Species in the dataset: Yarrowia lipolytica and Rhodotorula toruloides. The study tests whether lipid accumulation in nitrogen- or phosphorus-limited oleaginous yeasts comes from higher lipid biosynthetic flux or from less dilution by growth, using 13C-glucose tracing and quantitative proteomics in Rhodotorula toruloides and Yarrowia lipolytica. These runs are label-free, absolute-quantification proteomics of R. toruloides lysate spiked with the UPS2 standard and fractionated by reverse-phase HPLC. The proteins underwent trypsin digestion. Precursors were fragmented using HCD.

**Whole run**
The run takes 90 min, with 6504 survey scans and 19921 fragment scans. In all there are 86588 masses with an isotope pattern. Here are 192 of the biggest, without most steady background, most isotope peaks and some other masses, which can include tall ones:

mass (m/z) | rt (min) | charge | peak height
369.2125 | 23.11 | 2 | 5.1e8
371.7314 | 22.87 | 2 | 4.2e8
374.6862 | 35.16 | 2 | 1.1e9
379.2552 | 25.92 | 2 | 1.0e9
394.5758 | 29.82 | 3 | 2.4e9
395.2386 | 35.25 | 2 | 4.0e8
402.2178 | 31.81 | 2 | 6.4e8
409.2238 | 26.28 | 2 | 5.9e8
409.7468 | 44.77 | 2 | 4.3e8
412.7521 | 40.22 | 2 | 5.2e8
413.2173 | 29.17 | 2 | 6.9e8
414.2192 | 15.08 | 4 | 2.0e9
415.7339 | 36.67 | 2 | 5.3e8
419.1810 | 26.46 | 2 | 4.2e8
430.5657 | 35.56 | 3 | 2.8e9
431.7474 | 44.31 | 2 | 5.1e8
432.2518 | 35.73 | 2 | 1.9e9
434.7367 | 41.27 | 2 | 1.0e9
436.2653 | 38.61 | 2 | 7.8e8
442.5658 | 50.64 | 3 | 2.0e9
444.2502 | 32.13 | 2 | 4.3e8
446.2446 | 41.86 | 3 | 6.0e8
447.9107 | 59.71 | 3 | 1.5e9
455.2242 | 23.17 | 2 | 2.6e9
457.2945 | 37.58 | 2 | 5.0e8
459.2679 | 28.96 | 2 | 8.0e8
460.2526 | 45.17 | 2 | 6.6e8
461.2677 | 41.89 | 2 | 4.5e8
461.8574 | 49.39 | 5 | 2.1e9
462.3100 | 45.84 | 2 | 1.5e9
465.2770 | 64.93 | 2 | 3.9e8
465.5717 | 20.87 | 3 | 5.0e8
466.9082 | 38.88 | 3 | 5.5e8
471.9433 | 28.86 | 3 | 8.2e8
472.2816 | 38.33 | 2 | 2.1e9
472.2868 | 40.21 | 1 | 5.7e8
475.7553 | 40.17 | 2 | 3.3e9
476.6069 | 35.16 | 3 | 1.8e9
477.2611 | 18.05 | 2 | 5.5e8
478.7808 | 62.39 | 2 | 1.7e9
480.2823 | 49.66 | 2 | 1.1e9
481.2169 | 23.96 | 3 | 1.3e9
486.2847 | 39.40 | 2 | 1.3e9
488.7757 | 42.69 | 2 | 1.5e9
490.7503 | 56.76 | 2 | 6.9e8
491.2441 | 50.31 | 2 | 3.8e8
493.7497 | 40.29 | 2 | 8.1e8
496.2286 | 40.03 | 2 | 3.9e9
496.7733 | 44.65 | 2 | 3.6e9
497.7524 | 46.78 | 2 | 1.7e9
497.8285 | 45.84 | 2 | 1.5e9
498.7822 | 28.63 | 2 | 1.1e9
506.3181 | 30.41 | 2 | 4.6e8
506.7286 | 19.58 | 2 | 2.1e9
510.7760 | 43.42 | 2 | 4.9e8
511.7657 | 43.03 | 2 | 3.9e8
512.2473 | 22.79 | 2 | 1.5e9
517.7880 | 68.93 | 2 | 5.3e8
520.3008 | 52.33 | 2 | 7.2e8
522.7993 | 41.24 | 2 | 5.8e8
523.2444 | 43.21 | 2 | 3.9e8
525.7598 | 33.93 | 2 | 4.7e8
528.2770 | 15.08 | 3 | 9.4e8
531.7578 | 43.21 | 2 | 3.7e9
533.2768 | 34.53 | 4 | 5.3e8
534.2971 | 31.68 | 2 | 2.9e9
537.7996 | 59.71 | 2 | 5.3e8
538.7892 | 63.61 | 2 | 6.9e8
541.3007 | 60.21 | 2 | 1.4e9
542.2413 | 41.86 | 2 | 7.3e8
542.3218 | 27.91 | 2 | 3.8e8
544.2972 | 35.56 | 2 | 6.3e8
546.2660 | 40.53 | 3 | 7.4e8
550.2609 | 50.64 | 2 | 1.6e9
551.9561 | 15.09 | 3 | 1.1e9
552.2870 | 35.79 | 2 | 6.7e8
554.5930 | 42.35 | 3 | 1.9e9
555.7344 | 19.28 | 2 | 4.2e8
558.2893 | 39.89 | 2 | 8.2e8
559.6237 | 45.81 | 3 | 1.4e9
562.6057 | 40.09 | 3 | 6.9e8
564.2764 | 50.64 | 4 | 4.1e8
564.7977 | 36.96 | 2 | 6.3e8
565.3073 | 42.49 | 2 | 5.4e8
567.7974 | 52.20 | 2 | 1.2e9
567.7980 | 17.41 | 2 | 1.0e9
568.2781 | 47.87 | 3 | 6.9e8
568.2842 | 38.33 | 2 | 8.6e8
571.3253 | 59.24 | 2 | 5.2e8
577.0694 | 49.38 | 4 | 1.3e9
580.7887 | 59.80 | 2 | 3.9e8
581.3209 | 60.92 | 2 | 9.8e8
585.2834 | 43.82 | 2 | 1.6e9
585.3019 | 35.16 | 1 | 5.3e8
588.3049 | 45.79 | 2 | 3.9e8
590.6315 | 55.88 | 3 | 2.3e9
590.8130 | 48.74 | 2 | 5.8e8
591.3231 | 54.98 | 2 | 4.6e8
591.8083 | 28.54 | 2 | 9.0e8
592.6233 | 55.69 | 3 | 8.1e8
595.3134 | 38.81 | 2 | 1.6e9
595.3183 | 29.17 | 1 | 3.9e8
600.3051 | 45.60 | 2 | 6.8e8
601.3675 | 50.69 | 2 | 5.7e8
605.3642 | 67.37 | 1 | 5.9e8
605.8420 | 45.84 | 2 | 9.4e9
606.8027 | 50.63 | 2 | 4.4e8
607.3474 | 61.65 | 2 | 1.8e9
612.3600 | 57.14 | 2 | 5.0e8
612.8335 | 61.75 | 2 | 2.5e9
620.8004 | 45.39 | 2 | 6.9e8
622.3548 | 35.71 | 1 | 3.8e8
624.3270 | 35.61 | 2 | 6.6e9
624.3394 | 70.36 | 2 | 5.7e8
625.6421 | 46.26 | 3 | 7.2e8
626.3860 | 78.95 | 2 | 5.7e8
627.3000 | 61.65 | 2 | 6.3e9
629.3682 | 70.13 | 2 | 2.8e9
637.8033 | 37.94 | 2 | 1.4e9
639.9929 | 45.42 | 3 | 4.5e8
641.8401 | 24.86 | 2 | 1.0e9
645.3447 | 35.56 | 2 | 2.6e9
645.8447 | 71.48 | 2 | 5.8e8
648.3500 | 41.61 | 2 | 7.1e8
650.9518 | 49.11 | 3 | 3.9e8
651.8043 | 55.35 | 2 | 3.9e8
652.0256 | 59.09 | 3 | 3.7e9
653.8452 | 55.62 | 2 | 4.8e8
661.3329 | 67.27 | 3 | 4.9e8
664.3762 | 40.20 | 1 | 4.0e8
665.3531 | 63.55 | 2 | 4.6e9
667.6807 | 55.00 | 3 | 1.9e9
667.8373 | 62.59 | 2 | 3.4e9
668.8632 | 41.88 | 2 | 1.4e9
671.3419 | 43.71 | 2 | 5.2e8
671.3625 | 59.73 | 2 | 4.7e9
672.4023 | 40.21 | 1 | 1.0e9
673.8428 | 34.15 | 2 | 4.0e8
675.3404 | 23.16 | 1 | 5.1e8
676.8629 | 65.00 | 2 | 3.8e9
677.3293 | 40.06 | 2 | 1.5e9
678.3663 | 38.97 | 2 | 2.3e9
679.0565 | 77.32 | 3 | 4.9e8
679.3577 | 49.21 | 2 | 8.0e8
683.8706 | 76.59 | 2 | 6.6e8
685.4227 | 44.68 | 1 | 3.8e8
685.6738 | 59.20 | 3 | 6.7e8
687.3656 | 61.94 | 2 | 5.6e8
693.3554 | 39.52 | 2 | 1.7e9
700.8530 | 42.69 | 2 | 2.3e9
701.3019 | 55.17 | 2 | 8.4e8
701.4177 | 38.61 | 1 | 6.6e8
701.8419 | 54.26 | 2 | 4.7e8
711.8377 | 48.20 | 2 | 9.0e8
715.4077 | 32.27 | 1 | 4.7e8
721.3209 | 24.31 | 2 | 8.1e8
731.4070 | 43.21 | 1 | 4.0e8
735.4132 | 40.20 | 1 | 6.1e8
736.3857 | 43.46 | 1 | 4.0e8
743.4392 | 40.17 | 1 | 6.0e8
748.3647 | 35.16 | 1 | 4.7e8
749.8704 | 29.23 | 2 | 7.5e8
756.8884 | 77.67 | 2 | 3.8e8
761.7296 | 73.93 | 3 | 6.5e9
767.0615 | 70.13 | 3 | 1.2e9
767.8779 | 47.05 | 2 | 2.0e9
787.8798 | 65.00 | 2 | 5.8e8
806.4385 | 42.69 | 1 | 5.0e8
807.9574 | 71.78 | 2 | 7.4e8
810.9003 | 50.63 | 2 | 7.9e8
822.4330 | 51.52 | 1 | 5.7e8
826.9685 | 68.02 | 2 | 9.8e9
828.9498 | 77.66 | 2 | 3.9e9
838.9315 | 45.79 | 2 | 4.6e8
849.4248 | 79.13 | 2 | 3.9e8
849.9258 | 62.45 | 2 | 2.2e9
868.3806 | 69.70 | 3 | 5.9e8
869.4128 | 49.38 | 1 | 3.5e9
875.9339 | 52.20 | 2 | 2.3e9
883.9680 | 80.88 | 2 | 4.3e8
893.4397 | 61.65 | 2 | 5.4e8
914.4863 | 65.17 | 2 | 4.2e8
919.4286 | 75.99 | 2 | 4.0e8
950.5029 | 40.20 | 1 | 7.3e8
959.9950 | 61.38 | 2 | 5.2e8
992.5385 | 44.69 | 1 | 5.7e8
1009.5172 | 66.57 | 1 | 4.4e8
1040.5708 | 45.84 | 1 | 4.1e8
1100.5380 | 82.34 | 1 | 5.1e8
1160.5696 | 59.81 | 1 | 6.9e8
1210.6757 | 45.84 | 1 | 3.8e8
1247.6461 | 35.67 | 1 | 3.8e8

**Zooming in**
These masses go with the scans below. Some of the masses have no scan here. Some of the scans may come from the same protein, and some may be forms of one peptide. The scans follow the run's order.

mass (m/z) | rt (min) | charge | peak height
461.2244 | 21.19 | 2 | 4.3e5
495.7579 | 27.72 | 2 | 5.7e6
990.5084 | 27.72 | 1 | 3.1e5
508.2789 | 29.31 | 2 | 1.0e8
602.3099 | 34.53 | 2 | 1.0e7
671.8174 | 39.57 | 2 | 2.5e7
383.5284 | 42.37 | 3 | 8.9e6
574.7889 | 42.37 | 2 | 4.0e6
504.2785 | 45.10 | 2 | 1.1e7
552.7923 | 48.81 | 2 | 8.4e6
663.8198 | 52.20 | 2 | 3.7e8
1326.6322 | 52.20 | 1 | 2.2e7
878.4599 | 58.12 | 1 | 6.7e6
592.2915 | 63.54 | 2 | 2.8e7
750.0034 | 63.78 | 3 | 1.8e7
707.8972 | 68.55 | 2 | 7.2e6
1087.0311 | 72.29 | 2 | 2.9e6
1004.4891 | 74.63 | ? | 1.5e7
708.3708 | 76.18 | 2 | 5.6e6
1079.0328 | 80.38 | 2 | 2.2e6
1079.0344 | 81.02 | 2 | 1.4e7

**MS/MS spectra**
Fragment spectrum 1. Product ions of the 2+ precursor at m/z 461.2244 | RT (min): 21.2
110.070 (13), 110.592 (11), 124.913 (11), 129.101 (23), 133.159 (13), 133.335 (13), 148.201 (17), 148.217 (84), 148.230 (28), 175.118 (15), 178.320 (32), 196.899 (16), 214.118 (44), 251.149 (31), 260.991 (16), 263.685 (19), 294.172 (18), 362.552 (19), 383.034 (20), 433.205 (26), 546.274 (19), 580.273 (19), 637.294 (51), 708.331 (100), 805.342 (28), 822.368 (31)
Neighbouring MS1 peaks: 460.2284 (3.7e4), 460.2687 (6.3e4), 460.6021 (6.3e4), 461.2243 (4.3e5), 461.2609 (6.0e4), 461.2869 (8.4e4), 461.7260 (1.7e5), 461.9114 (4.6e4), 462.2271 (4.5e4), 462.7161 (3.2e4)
Peptide: VNAGFGNDK
Confidence in the match: almost certain
Protein: 26S proteasome regulatory subunit RPN1 (FGENESH: predicted gene_10.198, A0A0K3CM27)
Peak assignments:
m/z 129.101: y1-18
m/z 214.118: b2
m/z 433.205: y4
m/z 580.273: y5
m/z 637.294: y6
m/z 708.331: y7
m/z 805.342: y8-17
m/z 822.368: y8

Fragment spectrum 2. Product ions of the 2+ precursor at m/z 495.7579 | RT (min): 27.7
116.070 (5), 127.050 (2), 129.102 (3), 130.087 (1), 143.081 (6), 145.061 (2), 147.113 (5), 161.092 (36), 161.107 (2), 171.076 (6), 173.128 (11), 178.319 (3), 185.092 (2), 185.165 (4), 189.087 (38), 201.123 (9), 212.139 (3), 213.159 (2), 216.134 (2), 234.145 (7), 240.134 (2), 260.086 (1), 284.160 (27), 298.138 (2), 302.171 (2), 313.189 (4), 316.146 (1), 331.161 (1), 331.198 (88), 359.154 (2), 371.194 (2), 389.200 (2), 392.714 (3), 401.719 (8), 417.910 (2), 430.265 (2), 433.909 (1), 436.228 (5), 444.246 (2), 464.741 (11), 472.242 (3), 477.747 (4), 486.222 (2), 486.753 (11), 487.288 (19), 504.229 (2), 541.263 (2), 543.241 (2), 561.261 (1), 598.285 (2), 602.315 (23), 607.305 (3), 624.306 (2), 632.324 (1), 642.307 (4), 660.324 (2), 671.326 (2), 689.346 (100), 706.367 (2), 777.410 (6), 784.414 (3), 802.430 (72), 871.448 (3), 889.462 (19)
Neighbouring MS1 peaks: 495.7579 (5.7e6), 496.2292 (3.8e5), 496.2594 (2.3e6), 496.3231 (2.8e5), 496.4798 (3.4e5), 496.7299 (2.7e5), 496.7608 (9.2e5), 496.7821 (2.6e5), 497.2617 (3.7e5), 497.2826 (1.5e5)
Peptide: TSLSN(deam)GVPSK
Confidence in the match: almost certain
Protein: Ribonucleoside-diphosphate reductase (AAT19DRAFT_11290, A0A2S9ZXT2)
Peak assignments:
m/z 129.102: y1-18
m/z 130.087: y1-17
m/z 147.113: y1
m/z 161.092: a2
m/z 171.076: b2-18
m/z 173.128: int. SL-28
m/z 185.092: int. PS
m/z 189.087: b2
m/z 201.123: int. SL
m/z 216.134: y2-18
m/z 234.145: y2
m/z 260.086: int. SN(deam)G
m/z 284.160: b3-18
m/z 302.171: b3
m/z 313.189: y3-18
m/z 331.198: y3
m/z 359.154: int. SN(deam)GV
m/z 371.194: b4-18
m/z 389.200: b4
m/z 392.714: y8-18^2
m/z 401.719: y8^2
m/z 430.265: y4
m/z 436.228: y9-18^2
m/z 486.222: b5-18
m/z 486.753: parent-18^2
m/z 487.288: y5
m/z 504.229: b5
m/z 543.241: b6-18
m/z 602.315: y6
m/z 632.324: a7
m/z 642.307: b7-18
m/z 660.324: b7
m/z 689.346: y7
m/z 784.414: y8-18
m/z 802.430: y8
m/z 871.448: y9-18
m/z 889.462: y9

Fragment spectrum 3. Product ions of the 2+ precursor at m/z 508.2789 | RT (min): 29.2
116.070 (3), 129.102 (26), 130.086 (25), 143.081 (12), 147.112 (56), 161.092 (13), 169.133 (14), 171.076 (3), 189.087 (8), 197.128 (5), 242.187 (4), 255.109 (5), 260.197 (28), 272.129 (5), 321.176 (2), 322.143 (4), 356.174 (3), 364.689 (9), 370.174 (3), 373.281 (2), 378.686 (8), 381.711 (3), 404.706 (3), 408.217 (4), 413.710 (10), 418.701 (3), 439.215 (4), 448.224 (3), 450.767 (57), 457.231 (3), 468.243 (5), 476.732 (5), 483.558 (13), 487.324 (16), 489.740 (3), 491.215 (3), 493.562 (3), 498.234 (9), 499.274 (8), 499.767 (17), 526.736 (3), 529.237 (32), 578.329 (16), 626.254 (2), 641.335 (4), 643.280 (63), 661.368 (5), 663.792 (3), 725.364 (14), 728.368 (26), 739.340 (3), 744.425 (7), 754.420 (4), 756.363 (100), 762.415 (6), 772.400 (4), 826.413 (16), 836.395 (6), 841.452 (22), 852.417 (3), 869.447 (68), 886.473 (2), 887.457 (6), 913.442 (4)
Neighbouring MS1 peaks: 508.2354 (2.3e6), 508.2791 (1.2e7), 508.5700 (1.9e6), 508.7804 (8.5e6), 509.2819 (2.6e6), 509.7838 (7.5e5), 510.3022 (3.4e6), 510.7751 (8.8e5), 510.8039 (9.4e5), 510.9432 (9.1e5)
Peptide: DRAADNLLK
Confidence in the match: highly likely
Protein: 26S proteasome regulatory subunit RPN1 (FGENESH: predicted gene_10.198, A0A0K3CM27)
Peak assignments:
m/z 129.102: y1-18
m/z 130.086: y1-17
m/z 143.081: int. AA
m/z 147.112: y1
m/z 242.187: y2-18
m/z 255.109: b2-17
m/z 260.197: y2
m/z 322.143: b6^2
m/z 370.174: b7-17^2
m/z 373.281: y3
m/z 378.686: b7^2
m/z 450.767: y8^2
m/z 487.324: y4
m/z 499.274: parent-18^2
m/z 499.767: parent-17^2
m/z 529.237: b5
m/z 626.254: b6-17
m/z 643.280: b6
m/z 728.368: a7
m/z 739.340: b7-17
m/z 744.425: y7
m/z 756.363: b7
m/z 841.452: a8
m/z 852.417: b8-17
m/z 869.447: b8

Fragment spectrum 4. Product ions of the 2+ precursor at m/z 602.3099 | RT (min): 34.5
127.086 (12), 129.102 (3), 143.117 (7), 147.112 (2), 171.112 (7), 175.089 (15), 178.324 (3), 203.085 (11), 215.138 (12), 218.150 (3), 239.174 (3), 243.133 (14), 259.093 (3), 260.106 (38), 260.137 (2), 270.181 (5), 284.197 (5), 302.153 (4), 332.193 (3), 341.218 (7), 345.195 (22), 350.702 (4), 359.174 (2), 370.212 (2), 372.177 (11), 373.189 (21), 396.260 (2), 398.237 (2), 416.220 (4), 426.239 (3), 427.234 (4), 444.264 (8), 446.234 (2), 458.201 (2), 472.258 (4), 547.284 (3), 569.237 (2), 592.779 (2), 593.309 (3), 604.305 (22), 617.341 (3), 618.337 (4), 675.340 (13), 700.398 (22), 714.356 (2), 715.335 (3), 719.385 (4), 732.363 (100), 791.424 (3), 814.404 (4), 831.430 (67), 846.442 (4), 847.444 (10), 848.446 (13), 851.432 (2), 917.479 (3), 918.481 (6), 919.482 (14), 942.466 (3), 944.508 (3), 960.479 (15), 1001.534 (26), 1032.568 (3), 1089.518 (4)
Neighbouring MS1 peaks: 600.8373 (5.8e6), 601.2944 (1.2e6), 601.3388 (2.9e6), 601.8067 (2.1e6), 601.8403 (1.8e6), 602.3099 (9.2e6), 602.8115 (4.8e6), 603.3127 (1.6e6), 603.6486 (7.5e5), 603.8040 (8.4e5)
Peptide: AMGLVGAGTNNAK
Confidence in the match: almost certain
Protein: 26S proteasome regulatory subunit RPN1 (FGENESH: predicted gene_10.198, A0A0K3CM27)
Peak assignments:
m/z 129.102: y1-18
m/z 143.117: int. GL-28
m/z 147.112: y1
m/z 171.112: int. GL
m/z 175.089: a2
m/z 203.085: b2
m/z 218.150: y2
m/z 260.106: b3
m/z 270.181: int. GLV
m/z 302.153: int. MGL
m/z 332.193: y3
m/z 341.218: int. LVGA
m/z 345.195: a4
m/z 373.189: b4
m/z 416.220: y9^2
m/z 444.264: a5
m/z 446.234: y4
m/z 472.258: b5
m/z 547.284: y5
m/z 593.309: parent-18^2
m/z 604.305: y6
m/z 675.340: y7
m/z 714.356: y8-18
m/z 715.335: y8-17
m/z 732.363: y8
m/z 814.404: y9-17
m/z 831.430: y9
m/z 944.508: y10
m/z 1001.534: y11

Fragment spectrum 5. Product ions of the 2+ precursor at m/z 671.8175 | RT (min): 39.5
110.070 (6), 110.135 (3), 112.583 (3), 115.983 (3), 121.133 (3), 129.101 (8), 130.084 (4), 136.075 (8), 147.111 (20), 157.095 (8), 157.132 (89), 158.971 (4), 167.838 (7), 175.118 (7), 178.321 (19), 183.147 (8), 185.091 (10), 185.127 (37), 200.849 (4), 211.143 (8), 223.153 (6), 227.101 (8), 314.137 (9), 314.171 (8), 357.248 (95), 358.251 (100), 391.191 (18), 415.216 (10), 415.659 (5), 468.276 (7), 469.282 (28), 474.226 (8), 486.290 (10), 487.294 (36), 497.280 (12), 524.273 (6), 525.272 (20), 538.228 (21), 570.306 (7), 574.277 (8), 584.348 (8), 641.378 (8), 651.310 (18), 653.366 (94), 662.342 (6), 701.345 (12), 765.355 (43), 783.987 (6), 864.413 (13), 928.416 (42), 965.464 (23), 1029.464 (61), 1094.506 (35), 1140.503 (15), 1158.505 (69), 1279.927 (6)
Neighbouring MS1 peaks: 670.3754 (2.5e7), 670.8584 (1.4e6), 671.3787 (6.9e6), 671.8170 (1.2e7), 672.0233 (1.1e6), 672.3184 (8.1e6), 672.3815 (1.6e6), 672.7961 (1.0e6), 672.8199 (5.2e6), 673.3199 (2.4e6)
Peptide: AIETYNLM(ox)SER
Confidence in the match: almost certain
Protein: Ribonucleoside-diphosphate reductase (AAT19DRAFT_11290, A0A2S9ZXT2)
Peak assignments:
m/z 136.075: Y immonium
m/z 157.132: a2
m/z 175.118: y1
m/z 185.127: b2
m/z 314.171: b3
m/z 391.191: y3
m/z 415.216: b4
m/z 474.226: y4-64
m/z 538.228: y4
m/z 651.310: y5
m/z 765.355: y6
m/z 864.413: y7-64
m/z 928.416: y7
m/z 965.464: y8-64
m/z 1029.464: y8
m/z 1094.506: y9-64
m/z 1140.503: y9-18
m/z 1158.505: y9

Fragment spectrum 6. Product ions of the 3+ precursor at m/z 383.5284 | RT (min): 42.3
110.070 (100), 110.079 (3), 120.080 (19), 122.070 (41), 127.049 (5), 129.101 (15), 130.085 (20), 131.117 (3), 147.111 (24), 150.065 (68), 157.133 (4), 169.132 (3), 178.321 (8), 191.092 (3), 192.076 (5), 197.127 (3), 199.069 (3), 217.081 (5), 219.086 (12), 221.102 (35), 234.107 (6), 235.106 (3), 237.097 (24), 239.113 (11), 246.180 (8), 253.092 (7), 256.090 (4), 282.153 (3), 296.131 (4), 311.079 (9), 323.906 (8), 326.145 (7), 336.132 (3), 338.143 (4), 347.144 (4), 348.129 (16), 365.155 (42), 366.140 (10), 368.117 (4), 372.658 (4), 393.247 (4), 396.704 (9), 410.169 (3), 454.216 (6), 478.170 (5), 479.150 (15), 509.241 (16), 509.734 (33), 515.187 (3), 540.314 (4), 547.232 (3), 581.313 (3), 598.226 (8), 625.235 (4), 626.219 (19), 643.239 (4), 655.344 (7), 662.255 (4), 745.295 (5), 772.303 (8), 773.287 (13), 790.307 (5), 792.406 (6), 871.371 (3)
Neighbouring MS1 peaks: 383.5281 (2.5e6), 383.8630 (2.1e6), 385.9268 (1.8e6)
Peptide: IQDHDFFVK
Confidence in the match: almost certain
Protein: BY PROTMAP: gi|472587415|gb|EMS24914.1| zinc-binding oxidoreductase CipB [Rhodosporidium toruloides NP11] gi|647401347|emb|CDR47521.1| RHTO0S14e04742g1_1 [Rhodosporidium toruloides] (FGENESH: predicted gene_2.692, A0A0K3CAJ3)
Peak assignments:
m/z 110.070: H immonium
m/z 120.080: F immonium
m/z 129.101: y1-18
m/z 130.085: y1-17
m/z 147.111: y1
m/z 197.127: y3^2
m/z 246.180: y2
m/z 296.131: b5-18^2
m/z 368.117: int. DHD
m/z 393.247: y3
m/z 396.704: y6^2
m/z 410.169: int. DFF
m/z 454.216: y7^2
m/z 509.241: y8-18^2
m/z 509.734: y8-17^2
m/z 515.187: int. DHDF
m/z 540.314: y4
m/z 655.344: y5
m/z 792.406: y6

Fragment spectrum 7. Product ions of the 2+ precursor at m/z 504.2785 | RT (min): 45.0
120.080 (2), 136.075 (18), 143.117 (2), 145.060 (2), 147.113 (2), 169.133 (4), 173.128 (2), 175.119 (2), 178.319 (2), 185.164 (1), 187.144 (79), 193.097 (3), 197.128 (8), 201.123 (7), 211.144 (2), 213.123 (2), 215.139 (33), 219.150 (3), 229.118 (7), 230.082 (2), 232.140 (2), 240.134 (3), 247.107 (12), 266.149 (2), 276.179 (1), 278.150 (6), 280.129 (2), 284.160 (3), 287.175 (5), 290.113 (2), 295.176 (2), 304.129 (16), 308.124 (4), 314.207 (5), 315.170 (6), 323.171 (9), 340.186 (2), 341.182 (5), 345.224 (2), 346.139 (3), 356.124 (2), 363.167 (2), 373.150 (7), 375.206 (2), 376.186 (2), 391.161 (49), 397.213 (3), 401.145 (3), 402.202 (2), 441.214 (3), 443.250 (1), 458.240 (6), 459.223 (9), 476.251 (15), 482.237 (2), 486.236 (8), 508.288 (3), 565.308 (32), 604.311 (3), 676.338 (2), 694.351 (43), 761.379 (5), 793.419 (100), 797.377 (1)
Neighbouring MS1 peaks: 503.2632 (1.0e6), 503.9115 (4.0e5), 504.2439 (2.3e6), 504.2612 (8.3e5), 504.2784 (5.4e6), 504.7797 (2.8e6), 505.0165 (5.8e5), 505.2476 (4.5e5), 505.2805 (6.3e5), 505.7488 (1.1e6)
Peptide: TIVEGYIGR
Confidence in the match: almost certain
Protein: Midasin (FGENESH: predicted gene_6.433, A0A0K3CGH4)
Peak assignments:
m/z 136.075: Y immonium
m/z 175.119: y1
m/z 187.144: a2
m/z 197.128: b2-18
m/z 201.123: int. VE-28
m/z 215.139: b2
m/z 229.118: int. VE
m/z 232.140: y2
m/z 314.207: b3
m/z 345.224: y3
m/z 397.213: y7^2
m/z 443.250: b4
m/z 508.288: y4
m/z 565.308: y5
m/z 676.338: y6-18
m/z 694.351: y6
m/z 793.419: y7

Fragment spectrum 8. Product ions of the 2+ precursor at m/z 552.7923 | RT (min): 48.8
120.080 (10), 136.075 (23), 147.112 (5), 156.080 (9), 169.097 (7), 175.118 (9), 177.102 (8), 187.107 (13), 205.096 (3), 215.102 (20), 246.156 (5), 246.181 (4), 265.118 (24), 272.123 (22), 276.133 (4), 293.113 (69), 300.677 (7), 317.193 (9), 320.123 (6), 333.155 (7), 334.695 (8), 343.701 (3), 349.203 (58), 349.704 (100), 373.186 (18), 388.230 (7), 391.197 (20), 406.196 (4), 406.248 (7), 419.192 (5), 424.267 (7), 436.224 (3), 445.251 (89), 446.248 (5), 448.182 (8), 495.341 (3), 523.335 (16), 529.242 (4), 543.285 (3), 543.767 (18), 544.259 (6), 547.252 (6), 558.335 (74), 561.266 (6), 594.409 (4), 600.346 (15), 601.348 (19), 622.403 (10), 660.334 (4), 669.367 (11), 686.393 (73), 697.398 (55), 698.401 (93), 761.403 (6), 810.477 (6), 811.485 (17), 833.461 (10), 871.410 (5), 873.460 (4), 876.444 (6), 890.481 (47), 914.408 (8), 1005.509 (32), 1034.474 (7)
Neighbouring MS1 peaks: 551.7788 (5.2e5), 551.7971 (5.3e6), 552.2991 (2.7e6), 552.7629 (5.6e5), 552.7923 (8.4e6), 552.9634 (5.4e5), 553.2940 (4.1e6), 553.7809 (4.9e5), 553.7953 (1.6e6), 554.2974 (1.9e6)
Peptide: VDGFQLGAAAR
Confidence in the match: almost certain
Protein: SART-1 protein (FGENESH: predicted gene_16.133, A0A0K3CVB0)
Peak assignments:
m/z 120.080: F immonium
m/z 175.118: y1
m/z 187.107: a2
m/z 215.102: b2
m/z 246.156: y2
m/z 272.123: b3
m/z 317.193: y3
m/z 320.123: int. DGF
m/z 333.155: int. GFQ
m/z 343.701: y7^2
m/z 388.230: y4
m/z 391.197: a4
m/z 419.192: b4
m/z 445.251: y5
m/z 448.182: int. DGFQ
m/z 529.242: b5-18
m/z 547.252: b5
m/z 558.335: y6
m/z 660.334: b6
m/z 669.367: y7-17
m/z 686.393: y7
m/z 833.461: y8
m/z 873.460: y9-17
m/z 890.481: y9
m/z 1005.509: y10
Likely interfering peptide: YEIPPASIGR (2+), giving b2 293.113, b3 406.196, y6 600.346, y7 697.398, y8 810.477

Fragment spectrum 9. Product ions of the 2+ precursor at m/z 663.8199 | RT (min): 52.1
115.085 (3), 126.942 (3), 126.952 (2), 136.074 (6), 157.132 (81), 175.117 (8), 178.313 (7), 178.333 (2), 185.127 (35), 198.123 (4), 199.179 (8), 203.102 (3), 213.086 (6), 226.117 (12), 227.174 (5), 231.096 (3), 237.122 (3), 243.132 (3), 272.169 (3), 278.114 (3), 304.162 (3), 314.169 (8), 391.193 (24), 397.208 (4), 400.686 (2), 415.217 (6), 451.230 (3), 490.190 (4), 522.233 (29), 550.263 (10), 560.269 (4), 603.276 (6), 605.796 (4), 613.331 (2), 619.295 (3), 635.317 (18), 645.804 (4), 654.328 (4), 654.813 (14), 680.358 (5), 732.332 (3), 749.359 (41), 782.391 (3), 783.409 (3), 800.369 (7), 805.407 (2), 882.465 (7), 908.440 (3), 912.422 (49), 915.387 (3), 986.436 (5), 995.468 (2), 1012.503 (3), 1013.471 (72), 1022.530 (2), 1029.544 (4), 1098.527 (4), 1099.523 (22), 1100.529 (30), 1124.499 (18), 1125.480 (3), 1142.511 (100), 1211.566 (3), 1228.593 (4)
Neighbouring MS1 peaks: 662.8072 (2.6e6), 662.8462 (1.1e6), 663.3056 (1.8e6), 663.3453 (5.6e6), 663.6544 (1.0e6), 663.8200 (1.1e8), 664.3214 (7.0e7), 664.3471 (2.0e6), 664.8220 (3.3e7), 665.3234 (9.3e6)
Relative to scan 5, this peptide measures about 16.00 Da lighter. Recurring here: scan 5's b2, b3, b4, y1 and y3. Shifted by that mass: scan 5's y4 to 522.233, y5 to 635.317, y6 to 749.359, y7 to 912.422, y8 to 1013.471.
Peptide: AIETYNLMSER
Confidence in the match: almost certain
Protein: Ribonucleoside-diphosphate reductase (AAT19DRAFT_11290, A0A2S9ZXT2)
Peak assignments:
m/z 136.074: Y immonium
m/z 157.132: a2
m/z 175.117: y1
m/z 185.127: b2
m/z 203.102: int. ET-28
m/z 213.086: int. ET-18
m/z 231.096: int. ET
m/z 243.132: int. IE
m/z 278.114: int. YN
m/z 304.162: y2
m/z 314.169: b3
m/z 391.193: y3
m/z 397.208: b4-18
m/z 415.217: b4
m/z 522.233: y4
m/z 560.269: b5-18
m/z 619.295: y10-18^2
m/z 635.317: y5
m/z 654.813: parent-18^2
m/z 732.332: y6-17
m/z 749.359: y6
m/z 805.407: b7
m/z 912.422: y7
m/z 995.468: y8-18
m/z 1013.471: y8
m/z 1124.499: y9-18
m/z 1125.480: y9-17
m/z 1142.511: y9

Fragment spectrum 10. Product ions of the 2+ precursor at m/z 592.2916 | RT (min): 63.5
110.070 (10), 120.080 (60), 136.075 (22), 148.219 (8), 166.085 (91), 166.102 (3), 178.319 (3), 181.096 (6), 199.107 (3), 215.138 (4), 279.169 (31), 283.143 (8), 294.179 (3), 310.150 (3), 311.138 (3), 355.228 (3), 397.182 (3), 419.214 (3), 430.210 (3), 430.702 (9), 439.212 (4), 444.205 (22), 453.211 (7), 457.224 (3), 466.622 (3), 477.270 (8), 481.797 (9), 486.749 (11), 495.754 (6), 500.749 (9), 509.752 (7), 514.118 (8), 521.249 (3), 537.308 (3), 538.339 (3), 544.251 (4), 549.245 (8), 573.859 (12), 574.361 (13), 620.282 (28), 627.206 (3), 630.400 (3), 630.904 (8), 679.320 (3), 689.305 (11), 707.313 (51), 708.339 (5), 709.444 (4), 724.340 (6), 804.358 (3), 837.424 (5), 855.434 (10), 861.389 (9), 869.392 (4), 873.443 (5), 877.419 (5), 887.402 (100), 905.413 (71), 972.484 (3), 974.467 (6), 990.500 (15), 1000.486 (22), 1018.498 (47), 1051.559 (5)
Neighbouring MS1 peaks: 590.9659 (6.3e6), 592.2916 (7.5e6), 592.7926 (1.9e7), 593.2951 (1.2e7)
Peptide: YFTHASPTLF
Confidence in the match: almost certain
Protein: Ribonucleoside-diphosphate reductase (AAT19DRAFT_11290, A0A2S9ZXT2)
Peak assignments:
m/z 110.070: H immonium
m/z 120.080: F immonium
m/z 136.075: Y immonium
m/z 166.085: y1
m/z 181.096: int. PT-18
m/z 199.107: int. PT
m/z 215.138: int. TL
m/z 279.169: y2
m/z 283.143: a2
m/z 310.150: int. THA
m/z 311.138: b2
m/z 397.182: int. THAS
m/z 444.205: b8-18^2
m/z 453.211: b8^2
m/z 477.270: y4
m/z 500.749: b9-18^2
m/z 509.752: b9^2
m/z 521.249: a4
m/z 549.245: b4
m/z 620.282: b5
m/z 679.320: a6
m/z 689.305: b6-18
m/z 707.313: b6
m/z 804.358: b7
m/z 855.434: y8-18
m/z 873.443: y8
m/z 877.419: a8
m/z 887.402: b8-18
m/z 905.413: b8
m/z 990.500: a9
m/z 1000.486: b9-18
m/z 1018.498: b9

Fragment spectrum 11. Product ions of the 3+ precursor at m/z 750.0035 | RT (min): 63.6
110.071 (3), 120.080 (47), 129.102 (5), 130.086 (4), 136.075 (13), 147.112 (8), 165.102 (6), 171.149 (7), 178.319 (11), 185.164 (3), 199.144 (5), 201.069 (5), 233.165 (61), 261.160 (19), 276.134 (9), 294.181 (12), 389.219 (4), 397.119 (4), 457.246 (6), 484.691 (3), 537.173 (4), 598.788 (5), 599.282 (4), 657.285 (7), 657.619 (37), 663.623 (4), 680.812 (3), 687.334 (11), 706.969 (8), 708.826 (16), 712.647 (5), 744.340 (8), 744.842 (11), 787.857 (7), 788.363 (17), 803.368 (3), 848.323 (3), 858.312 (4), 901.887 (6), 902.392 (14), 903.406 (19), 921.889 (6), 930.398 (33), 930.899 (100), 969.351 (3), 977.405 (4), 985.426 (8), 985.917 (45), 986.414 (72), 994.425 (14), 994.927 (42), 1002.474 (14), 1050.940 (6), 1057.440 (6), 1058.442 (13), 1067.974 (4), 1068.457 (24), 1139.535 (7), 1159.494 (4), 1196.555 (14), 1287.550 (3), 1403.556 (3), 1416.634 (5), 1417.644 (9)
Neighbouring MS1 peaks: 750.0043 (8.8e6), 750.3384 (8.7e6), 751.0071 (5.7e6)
Peptide: LFQGC(nem)SAGYGHVTDTEYFK
Confidence in the match: almost certain
Protein: RHTO0S01e03818g1_1 (RHTO0S_01e03818g, A0A061ALM3)
Peak assignments:
m/z 110.071: H immonium
m/z 120.080: F immonium
m/z 129.102: y1-18
m/z 130.086: y1-17
m/z 136.075: Y immonium
m/z 147.112: y1
m/z 233.165: a2
m/z 261.160: b2
m/z 276.134: int. FQ
m/z 294.181: y2
m/z 389.219: b3
m/z 457.246: y3
m/z 598.788: y10^2
m/z 687.334: y5
m/z 708.826: y12^2
m/z 744.340: y13^2
m/z 744.842: y13^2 isotope
m/z 787.857: y14^2
m/z 901.887: y15^2
m/z 903.406: y7
m/z 921.889: y16-17^2
m/z 930.398: y16^2
m/z 985.426: y17-18^2
m/z 985.917: y17-17^2
m/z 986.414: y17-17^2 isotope
m/z 994.425: y17^2
m/z 1002.474: y8
m/z 1067.974: y18^2
m/z 1139.535: y9
m/z 1196.555: y10
m/z 1416.634: y12
m/z 1417.644: y12 isotope

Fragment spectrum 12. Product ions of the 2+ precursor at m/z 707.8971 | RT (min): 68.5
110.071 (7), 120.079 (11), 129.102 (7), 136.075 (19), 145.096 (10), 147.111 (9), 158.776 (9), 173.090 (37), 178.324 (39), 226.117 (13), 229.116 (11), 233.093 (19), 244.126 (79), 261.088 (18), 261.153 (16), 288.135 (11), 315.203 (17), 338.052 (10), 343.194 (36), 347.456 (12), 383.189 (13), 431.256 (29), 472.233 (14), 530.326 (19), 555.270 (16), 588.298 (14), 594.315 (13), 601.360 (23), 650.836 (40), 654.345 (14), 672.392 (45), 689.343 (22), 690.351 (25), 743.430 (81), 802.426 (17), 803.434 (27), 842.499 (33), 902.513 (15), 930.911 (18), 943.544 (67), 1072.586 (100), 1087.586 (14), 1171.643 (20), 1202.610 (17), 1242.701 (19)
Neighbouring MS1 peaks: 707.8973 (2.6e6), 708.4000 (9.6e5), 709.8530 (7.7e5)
Peptide: TAAVETVAAAVGLGGK
Confidence in the match: almost certain
Protein: 26S proteasome regulatory subunit RPN1 (FGENESH: predicted gene_10.198, A0A0K3CM27)
Peak assignments:
m/z 129.102: y1-18
m/z 145.096: a2
m/z 147.111: y1
m/z 173.090: b2
m/z 226.117: b3-18
m/z 229.116: int. VE
m/z 244.126: b3
m/z 261.153: y3
m/z 343.194: b4
m/z 431.256: y5
m/z 472.233: b5
m/z 530.326: y6
m/z 555.270: b6-18
m/z 601.360: y7
m/z 654.345: b7-18
m/z 672.392: y8
m/z 743.430: y9
m/z 842.499: y10
m/z 943.544: y11
m/z 1072.586: y12
m/z 1171.643: y13
m/z 1242.701: y14

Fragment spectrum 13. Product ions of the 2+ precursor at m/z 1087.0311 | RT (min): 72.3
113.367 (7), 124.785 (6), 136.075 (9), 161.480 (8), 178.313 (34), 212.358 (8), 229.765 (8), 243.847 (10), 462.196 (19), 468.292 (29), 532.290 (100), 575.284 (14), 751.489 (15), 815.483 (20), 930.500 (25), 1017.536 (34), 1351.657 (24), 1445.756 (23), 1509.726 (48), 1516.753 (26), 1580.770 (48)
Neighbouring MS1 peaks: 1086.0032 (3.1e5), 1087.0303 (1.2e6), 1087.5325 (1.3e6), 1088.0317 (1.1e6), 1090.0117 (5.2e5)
Peptide: ATGSYIAGTNGYSN(deam)GIIPM(ox)LR
Confidence in the match: highly likely
Protein: Ribonucleoside-diphosphate reductase (AAT19DRAFT_11290, A0A2S9ZXT2)
Peak assignments:
m/z 136.075: Y immonium
m/z 462.196: b5-18
m/z 468.292: y4-64
m/z 532.290: y4
m/z 575.284: b6-18
m/z 815.483: y7
m/z 930.500: y8
m/z 1017.536: y9
m/z 1351.657: y12
m/z 1509.726: y14
m/z 1580.770: y15

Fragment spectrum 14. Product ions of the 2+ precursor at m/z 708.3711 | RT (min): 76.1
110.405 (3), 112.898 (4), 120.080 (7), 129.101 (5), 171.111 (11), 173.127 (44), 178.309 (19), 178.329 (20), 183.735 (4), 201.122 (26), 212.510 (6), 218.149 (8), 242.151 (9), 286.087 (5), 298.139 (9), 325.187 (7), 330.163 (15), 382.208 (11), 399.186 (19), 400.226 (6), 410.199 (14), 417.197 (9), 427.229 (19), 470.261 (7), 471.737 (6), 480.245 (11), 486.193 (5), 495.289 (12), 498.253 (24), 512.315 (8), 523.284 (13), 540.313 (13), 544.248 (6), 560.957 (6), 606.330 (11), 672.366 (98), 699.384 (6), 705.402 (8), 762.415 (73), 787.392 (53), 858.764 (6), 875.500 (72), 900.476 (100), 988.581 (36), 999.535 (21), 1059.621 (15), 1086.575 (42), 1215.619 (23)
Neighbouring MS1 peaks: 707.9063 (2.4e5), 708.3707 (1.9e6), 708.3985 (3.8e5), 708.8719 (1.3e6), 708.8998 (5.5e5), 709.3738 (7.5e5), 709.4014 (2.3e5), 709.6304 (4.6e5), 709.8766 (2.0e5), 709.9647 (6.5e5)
Peptide: SLESVLDPLEASR
Confidence in the match: almost certain
Protein: Proteophosphoglycan ppg4 (FGENESH: predicted gene_9.152, A0A0K3CKI1)
Peak assignments:
m/z 173.127: a2
m/z 201.122: b2
m/z 330.163: b3
m/z 399.186: b4-18
m/z 417.197: b4
m/z 498.253: b5-18
m/z 672.366: y6
m/z 787.392: y7
m/z 900.476: y8
m/z 999.535: y9
m/z 1086.575: y10
m/z 1215.619: y11

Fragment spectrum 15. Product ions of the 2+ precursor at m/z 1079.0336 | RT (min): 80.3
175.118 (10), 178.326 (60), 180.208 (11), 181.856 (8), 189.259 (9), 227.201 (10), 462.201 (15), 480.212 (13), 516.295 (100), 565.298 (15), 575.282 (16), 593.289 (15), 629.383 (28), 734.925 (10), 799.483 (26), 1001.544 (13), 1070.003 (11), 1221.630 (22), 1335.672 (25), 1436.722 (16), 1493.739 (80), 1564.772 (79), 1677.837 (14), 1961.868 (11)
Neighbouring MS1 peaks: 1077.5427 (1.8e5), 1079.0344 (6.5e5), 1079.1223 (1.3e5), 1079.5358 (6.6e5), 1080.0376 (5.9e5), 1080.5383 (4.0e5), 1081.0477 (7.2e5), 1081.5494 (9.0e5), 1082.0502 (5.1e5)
Compared with scan 13, this peptide measures about 15.99 Da lighter. Moved by the same mass: scan 13's y4 to 516.295, y7 to 799.483, y9 to 1001.544, y12 to 1335.672, y14 to 1493.739.
Peptide: ATGSYIAGTNGYSN(deam)GIIPMLR
Confidence in the match: almost certain
Protein: Ribonucleoside-diphosphate reductase (AAT19DRAFT_11290, A0A2S9ZXT2)
Peak assignments:
m/z 175.118: y1
m/z 462.201: b5-18
m/z 480.212: b5
m/z 516.295: y4
m/z 565.298: a6
m/z 575.282: b6-18
m/z 593.289: b6
m/z 629.383: y5
m/z 799.483: y7
m/z 1001.544: y9
m/z 1221.630: y11
m/z 1335.672: y12
m/z 1436.722: y13
m/z 1493.739: y14
m/z 1564.772: y15
m/z 1677.837: y16

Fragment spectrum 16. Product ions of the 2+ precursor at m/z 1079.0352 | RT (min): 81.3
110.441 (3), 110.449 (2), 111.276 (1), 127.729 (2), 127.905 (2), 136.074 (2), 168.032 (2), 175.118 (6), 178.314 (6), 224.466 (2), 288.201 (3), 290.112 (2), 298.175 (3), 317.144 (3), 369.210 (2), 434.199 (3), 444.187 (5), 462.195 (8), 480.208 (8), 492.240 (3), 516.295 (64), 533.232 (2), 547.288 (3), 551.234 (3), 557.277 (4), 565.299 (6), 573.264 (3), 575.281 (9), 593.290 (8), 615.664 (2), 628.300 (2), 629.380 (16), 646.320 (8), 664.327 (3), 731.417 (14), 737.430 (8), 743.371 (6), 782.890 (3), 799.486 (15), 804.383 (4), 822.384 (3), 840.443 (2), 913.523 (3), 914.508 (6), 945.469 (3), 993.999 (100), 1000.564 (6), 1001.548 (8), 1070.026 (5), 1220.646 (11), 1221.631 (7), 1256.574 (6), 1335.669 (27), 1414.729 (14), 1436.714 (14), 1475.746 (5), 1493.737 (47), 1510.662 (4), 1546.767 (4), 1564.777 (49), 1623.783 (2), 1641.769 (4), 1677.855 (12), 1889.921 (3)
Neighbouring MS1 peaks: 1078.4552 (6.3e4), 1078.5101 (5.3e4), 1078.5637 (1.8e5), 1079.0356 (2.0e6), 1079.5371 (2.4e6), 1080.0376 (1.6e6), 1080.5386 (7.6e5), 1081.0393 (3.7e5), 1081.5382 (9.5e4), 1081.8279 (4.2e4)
Same precursor as scan 15. Shared peaks include that scan's y7, y9, y11, y12, y13, y14, y15 and y16.
Peptide: ATGSYIAGTNGYSN(deam)GIIPMLR
Confidence in the match: highly likely
Other contenders: ATGSYIAGTN(deam)GYSNGIIPMLR (less likely)
The fragments leave the site open.
Protein: Ribonucleoside-diphosphate reductase (AAT19DRAFT_11290, A0A2S9ZXT2)
Peak assignments, taking the likeliest candidate:
m/z 136.074: Y immonium
m/z 175.118: y1
m/z 288.201: y2
m/z 317.144: b4
m/z 462.195: b5-18
m/z 480.208: b5
m/z 516.295: y4
m/z 565.299: a6
m/z 575.281: b6-18
m/z 593.290: b6
m/z 629.380: y5
m/z 646.320: b7-18
m/z 664.327: b7
m/z 782.890: y15^2
m/z 799.486: y7
m/z 804.383: b9-18
m/z 914.508: y8
m/z 1001.548: y9
m/z 1070.026: parent-18^2
m/z 1221.631: y11
m/z 1335.669: y12
m/z 1436.714: y13
m/z 1493.737: y14
m/z 1510.662: b16-18
m/z 1546.767: y15-18
m/z 1564.777: y15
m/z 1641.769: b17
m/z 1677.855: y16

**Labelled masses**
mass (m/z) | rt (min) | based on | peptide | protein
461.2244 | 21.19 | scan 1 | VNAGFGNDK | 26S proteasome regulatory subunit RPN1 (A0A0K3CM27)
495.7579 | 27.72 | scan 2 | TSLSN(deam)GVPSK | Ribonucleoside-diphosphate reductase (A0A2S9ZXT2)
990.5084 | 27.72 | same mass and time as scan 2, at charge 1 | TSLSN(deam)GVPSK | Ribonucleoside-diphosphate reductase (A0A2S9ZXT2)
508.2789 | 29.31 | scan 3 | DRAADNLLK | 26S proteasome regulatory subunit RPN1 (A0A0K3CM27)
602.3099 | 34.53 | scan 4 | AMGLVGAGTNNAK | 26S proteasome regulatory subunit RPN1 (A0A0K3CM27)
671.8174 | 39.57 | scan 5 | AIETYNLM(ox)SER | Ribonucleoside-diphosphate reductase (A0A2S9ZXT2)
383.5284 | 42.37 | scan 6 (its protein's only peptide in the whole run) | IQDHDFFVK | BY PROTMAP: gi|472587415|gb|EMS24914.1| zinc-binding oxidoreductase CipB [Rhodosporidium toruloides NP11] gi|647401347|emb|CDR47521.1| RHTO0S14e04742g1_1 [Rhodosporidium toruloides] (A0A0K3CAJ3) (rests on one peptide)
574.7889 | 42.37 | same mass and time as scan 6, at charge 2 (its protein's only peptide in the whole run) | IQDHDFFVK | BY PROTMAP: gi|472587415|gb|EMS24914.1| zinc-binding oxidoreductase CipB [Rhodosporidium toruloides NP11] gi|647401347|emb|CDR47521.1| RHTO0S14e04742g1_1 [Rhodosporidium toruloides] (A0A0K3CAJ3) (rests on one peptide)
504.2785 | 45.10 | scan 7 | TIVEGYIGR | Midasin (A0A0K3CGH4)
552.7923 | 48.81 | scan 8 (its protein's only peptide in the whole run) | VDGFQLGAAAR | SART-1 protein (A0A0K3CVB0) (rests on one peptide)
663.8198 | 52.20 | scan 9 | AIETYNLMSER | Ribonucleoside-diphosphate reductase (A0A2S9ZXT2)
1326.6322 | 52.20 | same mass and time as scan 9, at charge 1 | AIETYNLMSER | Ribonucleoside-diphosphate reductase (A0A2S9ZXT2)
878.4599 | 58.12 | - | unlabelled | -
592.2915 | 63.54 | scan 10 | YFTHASPTLF | Ribonucleoside-diphosphate reductase (A0A2S9ZXT2)
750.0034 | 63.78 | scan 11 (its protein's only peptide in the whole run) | LFQGC(nem)SAGYGHVTDTEYFK | RHTO0S01e03818g1_1 (A0A061ALM3) (rests on one peptide)
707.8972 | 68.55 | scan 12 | TAAVETVAAAVGLGGK | 26S proteasome regulatory subunit RPN1 (A0A0K3CM27)
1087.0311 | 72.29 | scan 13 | ATGSYIAGTNGYSN(deam)GIIPM(ox)LR | Ribonucleoside-diphosphate reductase (A0A2S9ZXT2)
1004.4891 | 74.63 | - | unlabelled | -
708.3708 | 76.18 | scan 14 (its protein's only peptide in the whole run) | SLESVLDPLEASR | Proteophosphoglycan ppg4 (A0A0K3CKI1) (rests on one peptide)
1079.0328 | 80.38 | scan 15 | ATGSYIAGTNGYSN(deam)GIIPMLR | Ribonucleoside-diphosphate reductase (A0A2S9ZXT2)
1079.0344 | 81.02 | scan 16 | ATGSYIAGTNGYSN(deam)GIIPMLR (site uncertain) | Ribonucleoside-diphosphate reductase (A0A2S9ZXT2)

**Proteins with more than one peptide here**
- Scans 1, 3, 4 and 12: 4 peptides of 26S proteasome regulatory subunit RPN1 (FGENESH: predicted gene_10.198, A0A0K3CM27). These scans cover residues 26-34, 130-145, 420-428 and 749-761 of its 940 residues.
- Scans 2, 5, 9, 10, 13, 15 and 16: 4 peptides of Ribonucleoside-diphosphate reductase (AAT19DRAFT_11290, A0A2S9ZXT2). These scans cover residues 187-207, 258-278 and 805-814 of its 932 residues.